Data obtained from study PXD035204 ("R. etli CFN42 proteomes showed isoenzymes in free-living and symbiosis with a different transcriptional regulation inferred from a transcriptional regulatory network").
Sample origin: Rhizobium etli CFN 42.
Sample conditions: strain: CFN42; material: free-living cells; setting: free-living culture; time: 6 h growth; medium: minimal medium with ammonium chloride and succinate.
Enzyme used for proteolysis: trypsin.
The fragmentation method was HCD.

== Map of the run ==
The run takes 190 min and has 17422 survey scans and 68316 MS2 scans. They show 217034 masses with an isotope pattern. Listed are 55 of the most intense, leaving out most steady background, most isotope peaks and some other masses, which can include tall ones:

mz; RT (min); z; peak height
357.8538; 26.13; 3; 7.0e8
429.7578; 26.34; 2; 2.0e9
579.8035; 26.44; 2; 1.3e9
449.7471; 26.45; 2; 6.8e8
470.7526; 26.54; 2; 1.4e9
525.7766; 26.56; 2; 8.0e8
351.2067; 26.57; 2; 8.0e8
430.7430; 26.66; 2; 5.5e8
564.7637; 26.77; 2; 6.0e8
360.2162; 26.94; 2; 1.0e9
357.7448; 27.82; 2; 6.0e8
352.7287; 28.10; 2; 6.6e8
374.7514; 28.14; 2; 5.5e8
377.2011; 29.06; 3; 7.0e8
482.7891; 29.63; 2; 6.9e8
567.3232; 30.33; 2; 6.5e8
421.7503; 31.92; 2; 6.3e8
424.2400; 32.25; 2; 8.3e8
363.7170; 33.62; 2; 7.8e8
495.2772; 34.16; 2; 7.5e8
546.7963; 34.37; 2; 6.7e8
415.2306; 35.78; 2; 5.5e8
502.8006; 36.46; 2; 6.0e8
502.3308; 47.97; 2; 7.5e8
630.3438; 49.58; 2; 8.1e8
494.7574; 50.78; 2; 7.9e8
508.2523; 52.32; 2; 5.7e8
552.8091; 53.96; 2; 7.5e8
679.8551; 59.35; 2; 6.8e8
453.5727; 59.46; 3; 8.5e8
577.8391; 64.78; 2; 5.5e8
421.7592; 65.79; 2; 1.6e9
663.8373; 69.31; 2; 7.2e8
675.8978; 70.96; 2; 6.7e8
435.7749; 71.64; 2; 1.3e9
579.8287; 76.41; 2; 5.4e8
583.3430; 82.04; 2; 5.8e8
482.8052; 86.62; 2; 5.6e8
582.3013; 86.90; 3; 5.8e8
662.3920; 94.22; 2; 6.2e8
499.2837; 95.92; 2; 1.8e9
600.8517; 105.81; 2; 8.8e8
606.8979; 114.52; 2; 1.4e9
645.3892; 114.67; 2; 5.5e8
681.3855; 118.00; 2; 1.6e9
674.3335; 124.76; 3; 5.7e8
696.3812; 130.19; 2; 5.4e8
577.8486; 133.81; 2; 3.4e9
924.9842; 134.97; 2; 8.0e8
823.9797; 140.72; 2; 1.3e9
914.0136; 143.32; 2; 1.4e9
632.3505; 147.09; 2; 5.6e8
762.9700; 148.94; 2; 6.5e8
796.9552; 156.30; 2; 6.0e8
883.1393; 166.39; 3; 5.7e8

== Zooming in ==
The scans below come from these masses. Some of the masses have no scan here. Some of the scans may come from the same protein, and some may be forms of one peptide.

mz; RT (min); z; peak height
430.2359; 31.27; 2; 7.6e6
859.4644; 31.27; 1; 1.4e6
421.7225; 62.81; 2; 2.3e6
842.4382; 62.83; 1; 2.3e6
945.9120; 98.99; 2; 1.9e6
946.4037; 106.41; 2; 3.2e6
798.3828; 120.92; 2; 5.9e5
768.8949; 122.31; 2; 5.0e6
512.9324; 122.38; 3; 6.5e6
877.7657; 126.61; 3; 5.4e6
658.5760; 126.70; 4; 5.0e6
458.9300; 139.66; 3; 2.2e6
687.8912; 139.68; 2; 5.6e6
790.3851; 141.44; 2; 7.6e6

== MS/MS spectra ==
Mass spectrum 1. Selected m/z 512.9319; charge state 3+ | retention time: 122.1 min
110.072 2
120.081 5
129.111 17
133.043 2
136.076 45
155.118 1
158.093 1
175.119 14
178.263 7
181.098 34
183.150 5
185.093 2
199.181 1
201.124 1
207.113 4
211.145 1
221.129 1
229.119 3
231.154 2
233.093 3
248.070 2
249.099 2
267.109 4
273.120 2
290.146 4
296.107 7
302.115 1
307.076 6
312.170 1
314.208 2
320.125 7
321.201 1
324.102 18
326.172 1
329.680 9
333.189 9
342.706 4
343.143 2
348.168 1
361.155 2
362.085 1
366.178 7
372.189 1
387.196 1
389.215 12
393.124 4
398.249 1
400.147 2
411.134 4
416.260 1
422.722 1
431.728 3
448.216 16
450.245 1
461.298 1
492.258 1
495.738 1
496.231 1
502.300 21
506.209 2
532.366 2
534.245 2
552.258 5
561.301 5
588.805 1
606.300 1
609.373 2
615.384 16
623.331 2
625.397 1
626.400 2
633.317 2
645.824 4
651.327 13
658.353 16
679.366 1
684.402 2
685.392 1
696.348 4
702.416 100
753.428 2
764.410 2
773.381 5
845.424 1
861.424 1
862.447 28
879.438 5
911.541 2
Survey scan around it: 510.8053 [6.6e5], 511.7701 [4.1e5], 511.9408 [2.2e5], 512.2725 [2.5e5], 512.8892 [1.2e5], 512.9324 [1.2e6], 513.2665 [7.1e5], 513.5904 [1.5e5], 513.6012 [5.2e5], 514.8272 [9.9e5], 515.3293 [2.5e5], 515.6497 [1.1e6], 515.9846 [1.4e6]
ID: EHVWVIDPIDGTR, 99%
From: Histidinol-phosphatase (RHE_CH03573, Q2K4A7)
What each peak is: 110.072 immonium H, 158.093 y1-NH3, 175.119 y1, 249.099 b2-H2O, 267.109 b2, 326.172 int IDP, 329.680 y6++, 333.189 y3, 348.168 b3-H2O, 366.178 b3, 387.196 y7++, 448.216 y4, 534.245 b4-H2O, 552.258 b4, 561.301 y5, 623.331 a5, 633.317 b5-H2O, 651.327 b5, 658.353 y6, 764.410 b6, 773.381 y7, 861.424 b7-H2O, 879.438 b7

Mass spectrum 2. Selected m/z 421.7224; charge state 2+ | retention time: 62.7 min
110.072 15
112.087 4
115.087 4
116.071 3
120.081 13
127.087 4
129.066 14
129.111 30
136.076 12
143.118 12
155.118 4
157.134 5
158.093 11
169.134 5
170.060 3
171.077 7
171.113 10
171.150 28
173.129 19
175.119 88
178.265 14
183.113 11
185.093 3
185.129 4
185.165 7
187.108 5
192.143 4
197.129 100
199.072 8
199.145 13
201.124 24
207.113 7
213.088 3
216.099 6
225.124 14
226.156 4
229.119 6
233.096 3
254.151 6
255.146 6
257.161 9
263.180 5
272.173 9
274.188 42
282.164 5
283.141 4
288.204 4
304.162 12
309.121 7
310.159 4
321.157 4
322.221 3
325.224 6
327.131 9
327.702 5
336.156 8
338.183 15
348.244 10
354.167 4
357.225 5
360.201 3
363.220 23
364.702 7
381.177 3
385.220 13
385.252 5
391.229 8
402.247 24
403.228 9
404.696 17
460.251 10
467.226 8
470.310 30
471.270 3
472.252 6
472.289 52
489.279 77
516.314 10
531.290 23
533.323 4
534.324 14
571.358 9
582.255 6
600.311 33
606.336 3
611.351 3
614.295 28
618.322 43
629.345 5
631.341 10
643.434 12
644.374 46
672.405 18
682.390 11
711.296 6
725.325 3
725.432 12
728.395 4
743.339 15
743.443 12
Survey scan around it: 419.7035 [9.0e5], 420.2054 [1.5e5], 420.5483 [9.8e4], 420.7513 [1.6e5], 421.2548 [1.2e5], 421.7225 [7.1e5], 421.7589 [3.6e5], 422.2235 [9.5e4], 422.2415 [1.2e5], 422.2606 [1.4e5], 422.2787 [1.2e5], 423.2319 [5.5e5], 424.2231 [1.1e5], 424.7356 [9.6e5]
ID: (pyro)-QIESQVR, 98%
From: Histidinol-phosphatase (RHE_CH03573, Q2K4A7)
What each peak is: 112.087 immonium R-NH3, 158.093 y1-NH3, 175.119 y1, 197.129 a2, 207.113 b2-H2O, 225.124 b2, 257.161 y2-NH3, 274.188 y2, 336.156 b3-H2O, 354.167 b3, 385.220 y3-NH3, 402.247 y3, 471.270 y4-H2O, 472.252 y4-NH3, 489.279 y4, 600.311 y5-H2O, 618.322 y5

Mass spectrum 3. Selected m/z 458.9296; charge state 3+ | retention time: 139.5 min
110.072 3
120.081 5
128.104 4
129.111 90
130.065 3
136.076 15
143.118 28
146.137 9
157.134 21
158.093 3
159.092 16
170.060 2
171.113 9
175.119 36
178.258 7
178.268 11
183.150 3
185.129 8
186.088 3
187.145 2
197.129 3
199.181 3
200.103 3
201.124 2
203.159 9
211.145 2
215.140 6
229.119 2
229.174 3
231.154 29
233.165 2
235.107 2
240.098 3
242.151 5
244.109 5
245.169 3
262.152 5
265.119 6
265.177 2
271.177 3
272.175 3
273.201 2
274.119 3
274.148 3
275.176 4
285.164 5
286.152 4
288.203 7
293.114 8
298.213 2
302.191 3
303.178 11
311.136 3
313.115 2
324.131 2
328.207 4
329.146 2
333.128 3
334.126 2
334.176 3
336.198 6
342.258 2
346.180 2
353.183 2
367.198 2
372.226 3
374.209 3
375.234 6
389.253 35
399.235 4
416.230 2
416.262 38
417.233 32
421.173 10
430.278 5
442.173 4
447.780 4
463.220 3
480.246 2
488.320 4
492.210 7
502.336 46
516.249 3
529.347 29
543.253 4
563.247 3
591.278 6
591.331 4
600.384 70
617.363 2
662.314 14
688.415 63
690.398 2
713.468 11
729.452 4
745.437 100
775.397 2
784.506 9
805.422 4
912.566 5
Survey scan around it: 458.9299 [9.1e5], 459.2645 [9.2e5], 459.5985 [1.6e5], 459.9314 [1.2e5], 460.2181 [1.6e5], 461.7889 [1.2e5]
ID: AVYEQAIAILQR, 99%
From: Histidinol-phosphatase (RHE_CH03573, Q2K4A7)
What each peak is: 136.076 immonium Y, 143.118 a2, 158.093 y1-NH3, 171.113 b2, 175.119 y1, 265.177 y4++, 286.152 y2-NH3, 298.213 int IAI, 303.178 y2, 311.136 int EQA-H2O, 329.146 int EQA, 334.176 b3, 399.235 y3-NH3, 416.262 y3, 421.173 int YEQ, 463.220 b4, 492.210 int YEQA, 529.347 y4, 591.278 b5, 600.384 y5, 662.314 b6, 713.468 y6, 775.397 b7, 784.506 y7, 912.566 y8

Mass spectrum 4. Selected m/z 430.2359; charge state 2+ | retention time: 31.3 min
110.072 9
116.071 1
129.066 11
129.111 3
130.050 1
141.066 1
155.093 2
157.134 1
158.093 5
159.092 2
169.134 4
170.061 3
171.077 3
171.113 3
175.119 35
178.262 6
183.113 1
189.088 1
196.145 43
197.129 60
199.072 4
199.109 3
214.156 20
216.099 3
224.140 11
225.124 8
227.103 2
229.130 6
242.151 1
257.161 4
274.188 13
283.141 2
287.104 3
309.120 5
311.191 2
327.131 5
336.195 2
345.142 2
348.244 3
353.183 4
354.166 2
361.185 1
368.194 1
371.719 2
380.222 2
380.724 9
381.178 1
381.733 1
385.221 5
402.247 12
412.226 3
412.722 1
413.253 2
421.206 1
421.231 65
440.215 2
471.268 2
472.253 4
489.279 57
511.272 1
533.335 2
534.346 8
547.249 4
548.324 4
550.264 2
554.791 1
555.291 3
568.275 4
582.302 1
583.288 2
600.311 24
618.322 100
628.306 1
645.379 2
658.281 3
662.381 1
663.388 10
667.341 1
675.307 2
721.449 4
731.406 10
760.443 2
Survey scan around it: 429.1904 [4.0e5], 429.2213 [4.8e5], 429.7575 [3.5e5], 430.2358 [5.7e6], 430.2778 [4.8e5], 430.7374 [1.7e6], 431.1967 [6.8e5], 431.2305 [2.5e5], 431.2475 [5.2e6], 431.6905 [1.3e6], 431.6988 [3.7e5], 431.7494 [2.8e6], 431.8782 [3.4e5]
Compared with scan 2, this peptide measures about 17.03 Da heavier. Shared peaks include that scan's y1, y2, y3, y4 and y5. Shifted by that mass: that scan's b2 to 242.151.
ID: QIESQVR, 99%
From: Histidinol-phosphatase (RHE_CH03573, Q2K4A7)
What each peak is: 158.093 y1-NH3, 175.119 y1, 214.156 a2, 216.099 int SQ, 224.140 b2-H2O, 225.124 b2-NH3, 242.151 b2, 257.161 y2-NH3, 274.188 y2, 327.131 int ESQ-H2O, 345.142 int ESQ, 353.183 b3-H2O, 354.166 b3-NH3, 385.221 y3-NH3, 402.247 y3, 421.231 prec-H2O++, 440.215 b4-H2O, 471.268 y4-H2O, 472.253 y4-NH3, 489.279 y4, 568.275 b5-H2O, 600.311 y5-H2O, 618.322 y5, 667.341 b6-H2O, 731.406 y6

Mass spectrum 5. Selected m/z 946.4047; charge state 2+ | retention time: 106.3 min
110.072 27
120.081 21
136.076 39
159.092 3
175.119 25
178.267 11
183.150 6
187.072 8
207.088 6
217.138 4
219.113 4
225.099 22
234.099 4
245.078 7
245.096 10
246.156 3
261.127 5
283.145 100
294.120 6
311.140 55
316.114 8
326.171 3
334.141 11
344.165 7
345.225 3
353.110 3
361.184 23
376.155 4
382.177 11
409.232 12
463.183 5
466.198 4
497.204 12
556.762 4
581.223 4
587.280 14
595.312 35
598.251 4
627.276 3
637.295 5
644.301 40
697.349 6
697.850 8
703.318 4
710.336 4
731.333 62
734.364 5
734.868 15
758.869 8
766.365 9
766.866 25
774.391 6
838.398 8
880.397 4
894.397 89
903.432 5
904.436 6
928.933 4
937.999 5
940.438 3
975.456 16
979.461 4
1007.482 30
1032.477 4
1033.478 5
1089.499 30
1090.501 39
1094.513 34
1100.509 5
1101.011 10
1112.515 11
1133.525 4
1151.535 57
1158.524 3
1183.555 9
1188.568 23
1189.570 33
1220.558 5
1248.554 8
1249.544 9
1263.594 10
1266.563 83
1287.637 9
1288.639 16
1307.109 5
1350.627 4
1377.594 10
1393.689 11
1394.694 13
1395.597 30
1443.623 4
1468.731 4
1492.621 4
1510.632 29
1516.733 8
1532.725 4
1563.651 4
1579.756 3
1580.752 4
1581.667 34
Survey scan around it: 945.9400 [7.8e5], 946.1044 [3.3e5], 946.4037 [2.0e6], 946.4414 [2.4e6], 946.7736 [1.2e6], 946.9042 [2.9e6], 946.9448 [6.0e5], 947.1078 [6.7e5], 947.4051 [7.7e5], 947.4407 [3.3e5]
ID: YFADEN(deam)GSIYSGPEGER, 99%
From: Histidinol-phosphatase (RHE_CH03573, Q2K4A7)
What each peak is: 120.081 immonium F, 136.076 immonium Y, 175.119 y1, 187.072 int AD, 219.113 int FA, 245.078 int DE, 283.145 a2, 311.140 b2, 316.114 int ADE, 334.141 int FAD, 361.184 y3, 382.177 b3, 463.183 int FADE, 497.204 b4, 587.280 y5, 627.276 y6-NH3, 644.301 y6, 731.333 y7, 894.397 y8, 1007.482 y9, 1094.513 y10, 1133.525 y11-H2O, 1151.535 y11, 1248.554 y12-H2O, 1249.544 y12-NH3, 1266.563 y12, 1377.594 y13-H2O, 1395.597 y13, 1492.621 y14-H2O, 1510.632 y14, 1563.651 y15-H2O, 1581.667 y15

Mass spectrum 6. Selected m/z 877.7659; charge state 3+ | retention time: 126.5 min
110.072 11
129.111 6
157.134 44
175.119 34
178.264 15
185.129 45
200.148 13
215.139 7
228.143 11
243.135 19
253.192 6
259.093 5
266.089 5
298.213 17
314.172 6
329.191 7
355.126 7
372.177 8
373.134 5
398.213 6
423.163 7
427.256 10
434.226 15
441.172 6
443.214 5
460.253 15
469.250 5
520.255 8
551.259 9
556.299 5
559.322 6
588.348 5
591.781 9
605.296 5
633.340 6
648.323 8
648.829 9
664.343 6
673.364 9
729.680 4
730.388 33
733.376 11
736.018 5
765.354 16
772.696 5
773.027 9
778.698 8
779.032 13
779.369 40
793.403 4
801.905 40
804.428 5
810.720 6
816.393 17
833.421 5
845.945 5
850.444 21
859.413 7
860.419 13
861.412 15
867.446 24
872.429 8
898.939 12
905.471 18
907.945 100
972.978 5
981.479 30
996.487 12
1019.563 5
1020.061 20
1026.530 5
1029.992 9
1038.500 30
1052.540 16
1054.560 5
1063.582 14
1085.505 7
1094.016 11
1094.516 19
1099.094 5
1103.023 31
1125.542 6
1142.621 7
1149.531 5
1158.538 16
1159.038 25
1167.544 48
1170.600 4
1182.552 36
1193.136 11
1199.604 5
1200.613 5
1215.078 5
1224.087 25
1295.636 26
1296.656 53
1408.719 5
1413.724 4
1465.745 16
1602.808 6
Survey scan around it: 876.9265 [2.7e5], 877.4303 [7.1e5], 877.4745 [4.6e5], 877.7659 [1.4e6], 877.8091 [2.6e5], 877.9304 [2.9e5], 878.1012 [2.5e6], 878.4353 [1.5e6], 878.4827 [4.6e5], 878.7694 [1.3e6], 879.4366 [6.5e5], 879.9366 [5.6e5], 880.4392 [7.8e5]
ID: ALIEENFPDHGILGEEHGNVGLDR, 99%
From: Histidinol-phosphatase (RHE_CH03573, Q2K4A7)
What each peak is: 110.072 immonium H, 157.134 a2, 175.119 y1, 185.129 b2, 215.139 int IE-CO, 243.135 int IE, 259.093 int EE, 298.213 b3, 355.126 int EEN-H2O, 372.177 int IEE, 373.134 int EEN, 427.256 b4, 434.226 y8++, 460.253 y4, 520.255 int PDHGI, 556.299 b5, 559.322 y5, 591.781 y11++, 633.340 int PDHGIL, 648.323 y12++, 648.829 y12++ iso1, 673.364 y6, 730.388 y7, 733.376 y14++, 778.698 y21+++, 779.032 y21+++ iso1, 801.905 y15++, 816.393 y22+++, 859.413 y16++, 867.446 y8, 898.939 y17-H2O++, 907.945 y17++, 981.479 y18++, 996.487 y9, 1029.992 y19-NH3++, 1038.500 y19++, 1094.016 y20-H2O++, 1094.516 y20-NH3++, 1103.023 y20++, 1125.542 y10, 1149.531 b10-NH3, 1158.538 y21-H2O++, 1159.038 y21-NH3++, 1167.544 y21++, 1182.552 y11, 1215.078 y22-H2O++, 1224.087 y22++, 1295.636 y12, 1408.719 y13, 1465.745 y14, 1602.808 y15

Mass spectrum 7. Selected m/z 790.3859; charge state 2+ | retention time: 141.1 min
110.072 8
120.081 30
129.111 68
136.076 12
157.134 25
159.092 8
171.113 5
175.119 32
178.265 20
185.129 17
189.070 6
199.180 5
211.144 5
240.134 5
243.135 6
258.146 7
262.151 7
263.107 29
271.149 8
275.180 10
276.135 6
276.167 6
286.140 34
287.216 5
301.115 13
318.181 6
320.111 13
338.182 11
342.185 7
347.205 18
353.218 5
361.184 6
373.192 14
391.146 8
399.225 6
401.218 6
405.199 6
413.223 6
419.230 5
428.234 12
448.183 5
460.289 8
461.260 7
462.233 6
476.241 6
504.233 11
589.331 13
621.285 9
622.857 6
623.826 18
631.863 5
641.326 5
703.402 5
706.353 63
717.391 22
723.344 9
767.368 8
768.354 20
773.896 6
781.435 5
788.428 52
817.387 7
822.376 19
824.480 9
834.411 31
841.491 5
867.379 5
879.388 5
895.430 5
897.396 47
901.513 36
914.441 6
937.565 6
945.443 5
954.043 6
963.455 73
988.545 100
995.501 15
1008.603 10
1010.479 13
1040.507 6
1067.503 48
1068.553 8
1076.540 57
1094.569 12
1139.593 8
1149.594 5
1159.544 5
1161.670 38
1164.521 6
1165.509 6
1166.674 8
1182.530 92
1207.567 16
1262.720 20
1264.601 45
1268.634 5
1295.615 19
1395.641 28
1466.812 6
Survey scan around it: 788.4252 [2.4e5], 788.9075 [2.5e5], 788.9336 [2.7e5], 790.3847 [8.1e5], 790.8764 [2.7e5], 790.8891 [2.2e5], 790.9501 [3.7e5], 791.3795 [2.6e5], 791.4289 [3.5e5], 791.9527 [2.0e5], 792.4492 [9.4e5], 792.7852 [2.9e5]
ID: AIMGMIEQPFTGER, 99%
From: Histidinol-phosphatase (RHE_CH03573, Q2K4A7)
What each peak is: 120.081 immonium F, 157.134 a2, 175.119 y1, 185.129 b2, 320.111 int MGM, 361.184 y3, 373.192 b4, 462.233 y4, 504.233 b5, 706.353 y6, 817.387 y7-NH3, 834.411 y7, 945.443 y8-H2O, 963.455 y8, 1076.540 y9, 1264.601 y11, 1395.641 y12

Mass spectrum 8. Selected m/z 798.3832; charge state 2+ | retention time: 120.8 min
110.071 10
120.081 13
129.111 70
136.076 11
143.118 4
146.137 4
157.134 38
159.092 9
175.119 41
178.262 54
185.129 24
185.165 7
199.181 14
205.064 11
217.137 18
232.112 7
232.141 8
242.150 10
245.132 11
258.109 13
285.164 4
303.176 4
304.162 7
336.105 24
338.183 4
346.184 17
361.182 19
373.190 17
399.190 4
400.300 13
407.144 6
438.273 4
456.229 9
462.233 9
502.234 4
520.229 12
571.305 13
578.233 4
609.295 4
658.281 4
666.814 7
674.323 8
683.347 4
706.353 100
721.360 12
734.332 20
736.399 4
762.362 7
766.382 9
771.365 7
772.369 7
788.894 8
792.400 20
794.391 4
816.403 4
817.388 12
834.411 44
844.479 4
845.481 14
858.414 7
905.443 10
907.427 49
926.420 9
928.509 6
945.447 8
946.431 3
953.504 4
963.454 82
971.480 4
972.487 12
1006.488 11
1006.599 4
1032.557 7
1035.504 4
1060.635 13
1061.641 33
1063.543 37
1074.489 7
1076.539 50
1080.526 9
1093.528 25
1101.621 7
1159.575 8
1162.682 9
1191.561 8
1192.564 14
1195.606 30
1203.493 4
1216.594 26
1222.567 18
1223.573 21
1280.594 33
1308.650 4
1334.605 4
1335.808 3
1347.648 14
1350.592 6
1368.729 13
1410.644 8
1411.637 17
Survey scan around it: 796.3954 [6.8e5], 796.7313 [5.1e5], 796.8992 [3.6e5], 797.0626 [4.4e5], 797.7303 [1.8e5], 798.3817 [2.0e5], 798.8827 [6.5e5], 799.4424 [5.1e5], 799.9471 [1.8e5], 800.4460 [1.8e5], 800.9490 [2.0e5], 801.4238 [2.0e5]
Relative to scan 7, this peptide measures about 15.99 Da heavier. Shared peaks include scan 7's b4, y1, y3, y4, y6, y7, y8 and y9. Moved by the same mass: that scan's b5 to 520.229, y11 to 1280.594, y12 to 1411.637.
ID: AIMGM(ox)IEQPFTGER, 99%
From: Histidinol-phosphatase (RHE_CH03573, Q2K4A7)
What each peak is: 120.081 immonium F, 157.134 a2, 175.119 y1, 185.129 b2, 304.162 y2, 336.105 int MGM(ox), 361.182 y3, 373.190 b4, 456.229 b5-CH4SO, 462.233 y4, 502.234 int EQPF, 520.229 b5, 609.295 y5, 706.353 y6, 762.362 b7, 766.382 prec-CH4SO++, 816.403 y7-H2O, 817.388 y7-NH3, 834.411 y7, 945.447 y8-H2O, 946.431 y8-NH3, 963.454 y8, 1076.539 y9, 1159.575 y10-CH4SO, 1216.594 y11-CH4SO, 1223.573 y10, 1280.594 y11, 1411.637 y12

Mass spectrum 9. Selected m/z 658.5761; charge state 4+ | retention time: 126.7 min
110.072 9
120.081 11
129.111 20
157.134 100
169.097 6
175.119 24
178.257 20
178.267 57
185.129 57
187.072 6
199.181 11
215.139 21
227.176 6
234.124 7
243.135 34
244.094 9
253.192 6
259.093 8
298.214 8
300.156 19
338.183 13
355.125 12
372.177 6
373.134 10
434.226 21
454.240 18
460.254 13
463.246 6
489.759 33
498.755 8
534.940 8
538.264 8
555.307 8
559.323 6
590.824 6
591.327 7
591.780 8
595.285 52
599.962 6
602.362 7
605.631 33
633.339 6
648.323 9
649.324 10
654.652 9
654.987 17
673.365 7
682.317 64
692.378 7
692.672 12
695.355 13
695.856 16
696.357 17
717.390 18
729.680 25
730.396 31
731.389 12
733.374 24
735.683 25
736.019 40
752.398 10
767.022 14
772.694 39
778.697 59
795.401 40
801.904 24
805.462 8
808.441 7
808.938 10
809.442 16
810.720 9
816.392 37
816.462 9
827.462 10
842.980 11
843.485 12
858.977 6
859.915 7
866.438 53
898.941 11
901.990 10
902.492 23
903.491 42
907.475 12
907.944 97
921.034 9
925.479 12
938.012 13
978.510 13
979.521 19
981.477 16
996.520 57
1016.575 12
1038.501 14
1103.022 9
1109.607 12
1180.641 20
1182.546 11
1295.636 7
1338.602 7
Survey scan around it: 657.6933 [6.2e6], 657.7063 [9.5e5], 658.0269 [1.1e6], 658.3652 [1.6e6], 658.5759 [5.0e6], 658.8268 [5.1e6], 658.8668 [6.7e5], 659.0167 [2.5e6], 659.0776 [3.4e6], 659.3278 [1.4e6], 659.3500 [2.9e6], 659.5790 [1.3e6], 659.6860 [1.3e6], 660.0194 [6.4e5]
Same neutral mass as scan 6, at another charge and at about the same time. Recurring here: scan 6's y14++, y15++, y17++, y18++, y19++, y20++, y21+++ and y22+++.
ID: ALIEENFPDHGILGEEHGNVGLDR, 99%
From: Histidinol-phosphatase (RHE_CH03573, Q2K4A7)
What each peak is: 110.072 immonium H, 120.081 immonium F, 157.134 a2, 175.119 y1, 185.129 b2, 298.214 b3, 300.156 int LGE, 355.125 int EEN-H2O, 372.177 int IEE, 373.134 int EEN, 434.226 y8++, 460.254 y4, 534.940 y15+++, 559.323 y5, 591.780 y11++, 605.631 y17+++, 633.339 int PDHGIL, 648.323 y12++, 654.652 y18+++, 654.987 y18+++ iso1, 673.365 y6, 692.672 y19+++, 695.856 y13-H2O++, 696.357 y13-NH3++, 733.374 y14++, 735.683 y20+++, 736.019 y20+++ iso1, 778.697 y21+++, 801.904 y15++, 816.392 y22+++, 898.941 y17-H2O++, 907.944 y17++, 981.477 y18++, 1038.501 y19++, 1103.022 y20++, 1182.546 y11, 1295.636 y12

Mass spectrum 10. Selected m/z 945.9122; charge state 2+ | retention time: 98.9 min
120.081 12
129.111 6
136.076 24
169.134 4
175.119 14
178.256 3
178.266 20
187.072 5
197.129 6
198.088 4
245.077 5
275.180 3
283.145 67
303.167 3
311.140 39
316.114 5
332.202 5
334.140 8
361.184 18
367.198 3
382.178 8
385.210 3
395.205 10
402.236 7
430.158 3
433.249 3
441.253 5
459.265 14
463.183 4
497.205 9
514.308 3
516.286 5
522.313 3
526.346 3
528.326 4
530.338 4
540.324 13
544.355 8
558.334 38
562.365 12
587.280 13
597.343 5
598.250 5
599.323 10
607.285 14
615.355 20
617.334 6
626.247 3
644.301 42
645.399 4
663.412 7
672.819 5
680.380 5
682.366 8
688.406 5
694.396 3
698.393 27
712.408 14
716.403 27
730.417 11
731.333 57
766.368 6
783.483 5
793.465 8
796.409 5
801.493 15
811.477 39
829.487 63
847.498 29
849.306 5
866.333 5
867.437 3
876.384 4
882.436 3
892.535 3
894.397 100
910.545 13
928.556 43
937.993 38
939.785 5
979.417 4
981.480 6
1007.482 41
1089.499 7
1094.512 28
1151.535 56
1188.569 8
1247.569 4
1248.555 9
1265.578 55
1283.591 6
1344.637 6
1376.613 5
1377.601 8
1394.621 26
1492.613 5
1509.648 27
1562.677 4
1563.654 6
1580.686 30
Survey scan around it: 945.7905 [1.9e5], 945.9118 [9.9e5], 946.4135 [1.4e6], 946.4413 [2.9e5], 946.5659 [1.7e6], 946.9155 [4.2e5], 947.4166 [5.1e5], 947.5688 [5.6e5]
Relative to scan 5, this peptide measures about 0.99 Da lighter. The peaks in common include that scan's y3, y5, y6, y7, y8, y9, y10 and y11. Moved by the same mass: scan 5's y12 to 1265.578, y13 to 1394.621, y14 to 1509.648, y15 to 1580.686.
ID: YFADENGSIYSGPEGER, 99%
From: Histidinol-phosphatase (RHE_CH03573, Q2K4A7)
What each peak is: 120.081 immonium F, 136.076 immonium Y, 175.119 y1, 187.072 int AD, 245.077 int DE, 283.145 a2, 311.140 b2, 316.114 int ADE, 334.140 int FAD, 361.184 y3, 382.178 b3, 430.158 int ADEN, 463.183 int FADE, 497.205 b4, 587.280 y5, 598.250 a5, 626.247 b5, 644.301 y6, 731.333 y7, 866.333 b8-H2O, 876.384 y8-H2O, 894.397 y8, 979.417 b9-H2O, 1007.482 y9, 1094.512 y10, 1151.535 y11, 1247.569 y12-H2O, 1248.555 y12-NH3, 1265.578 y12, 1376.613 y13-H2O, 1377.601 y13-NH3, 1394.621 y13, 1492.613 y14-NH3, 1509.648 y14, 1562.677 y15-H2O, 1563.654 y15-NH3, 1580.686 y15
Probable co-eluting peptide: VTTEDPEHNFIPDYGR [z=2] - 395.205 y3, 607.285 y5, 867.437 y7, 981.480 y8, 1283.591 b11, 1344.637 y11

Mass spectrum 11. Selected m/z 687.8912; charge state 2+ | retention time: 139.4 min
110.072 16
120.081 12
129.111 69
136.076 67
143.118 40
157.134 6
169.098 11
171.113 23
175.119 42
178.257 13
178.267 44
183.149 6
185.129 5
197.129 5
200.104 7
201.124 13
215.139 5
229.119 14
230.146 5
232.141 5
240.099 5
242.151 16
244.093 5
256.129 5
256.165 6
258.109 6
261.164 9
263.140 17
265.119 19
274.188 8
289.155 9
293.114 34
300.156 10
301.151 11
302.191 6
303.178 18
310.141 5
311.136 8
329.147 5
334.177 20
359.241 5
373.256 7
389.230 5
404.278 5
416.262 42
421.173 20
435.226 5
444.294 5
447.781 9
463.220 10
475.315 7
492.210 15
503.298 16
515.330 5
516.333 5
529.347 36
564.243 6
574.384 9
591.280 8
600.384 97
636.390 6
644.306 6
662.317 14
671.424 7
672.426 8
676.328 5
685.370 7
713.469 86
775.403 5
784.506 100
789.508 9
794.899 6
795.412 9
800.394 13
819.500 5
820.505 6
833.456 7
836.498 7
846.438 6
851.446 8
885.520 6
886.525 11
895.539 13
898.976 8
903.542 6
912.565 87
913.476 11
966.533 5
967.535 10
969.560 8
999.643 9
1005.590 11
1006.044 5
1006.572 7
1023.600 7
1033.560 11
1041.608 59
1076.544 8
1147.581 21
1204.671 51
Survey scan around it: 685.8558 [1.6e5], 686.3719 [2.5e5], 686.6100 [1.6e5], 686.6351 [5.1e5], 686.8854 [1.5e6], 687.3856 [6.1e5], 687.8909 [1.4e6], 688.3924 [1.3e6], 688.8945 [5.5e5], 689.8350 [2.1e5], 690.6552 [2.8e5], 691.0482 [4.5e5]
The same neutral mass as scan 3, in a different charge state and at about the same time. The peaks in common include that scan's y1, y2, y3, y4, y5, y6, y7 and y8.
ID: AVYEQAIAILQR, 99%
From: Histidinol-phosphatase (RHE_CH03573, Q2K4A7)
What each peak is: 136.076 immonium Y, 143.118 a2, 157.134 int AI-CO, 171.113 b2, 175.119 y1, 185.129 int AI, 200.104 int QA, 240.099 int EQ-H2O, 242.151 int LQ, 256.165 int AIA, 258.109 int EQ, 263.140 int VY, 265.119 int YE-CO, 293.114 int YE, 303.178 y2, 311.136 int EQA-H2O, 329.147 int EQA, 334.177 b3, 416.262 y3, 421.173 int YEQ, 435.226 a4, 463.220 b4, 492.210 int YEQA, 529.347 y4, 591.280 b5, 600.384 y5, 644.306 b6-H2O, 662.317 b6, 713.469 y6, 775.403 b7, 784.506 y7, 846.438 b8, 895.539 y8-NH3, 912.565 y8, 1023.600 y9-H2O, 1041.608 y9, 1204.671 y10

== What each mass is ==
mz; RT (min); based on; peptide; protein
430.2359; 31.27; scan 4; QIESQVR; Histidinol-phosphatase (Q2K4A7)
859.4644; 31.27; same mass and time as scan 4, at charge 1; QIESQVR; Histidinol-phosphatase (Q2K4A7)
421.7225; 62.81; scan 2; (pyro)-QIESQVR; Histidinol-phosphatase (Q2K4A7)
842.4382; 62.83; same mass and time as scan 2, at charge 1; (pyro)-QIESQVR; Histidinol-phosphatase (Q2K4A7)
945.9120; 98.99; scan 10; YFADENGSIYSGPEGER; Histidinol-phosphatase (Q2K4A7)
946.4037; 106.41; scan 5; YFADEN(deam)GSIYSGPEGER; Histidinol-phosphatase (Q2K4A7)
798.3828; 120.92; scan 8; AIMGM(ox)IEQPFTGER; Histidinol-phosphatase (Q2K4A7)
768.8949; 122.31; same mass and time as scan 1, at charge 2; EHVWVIDPIDGTR; Histidinol-phosphatase (Q2K4A7)
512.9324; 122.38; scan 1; EHVWVIDPIDGTR; Histidinol-phosphatase (Q2K4A7)
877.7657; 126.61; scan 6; ALIEENFPDHGILGEEHGNVGLDR; Histidinol-phosphatase (Q2K4A7)
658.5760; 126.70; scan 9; ALIEENFPDHGILGEEHGNVGLDR; Histidinol-phosphatase (Q2K4A7)
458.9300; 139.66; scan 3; AVYEQAIAILQR; Histidinol-phosphatase (Q2K4A7)
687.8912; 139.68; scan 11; AVYEQAIAILQR; Histidinol-phosphatase (Q2K4A7)
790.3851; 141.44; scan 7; AIMGMIEQPFTGER; Histidinol-phosphatase (Q2K4A7)

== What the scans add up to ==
- Scans 1, 2, 3, 4, 5, 6, 7, 8, 9, 10 and 11: 6 peptides of Histidinol-phosphatase (RHE_CH03573, Q2K4A7). These scans cover residues 65-101, 122-152, 185-191 and 258-269 of its 269 residues.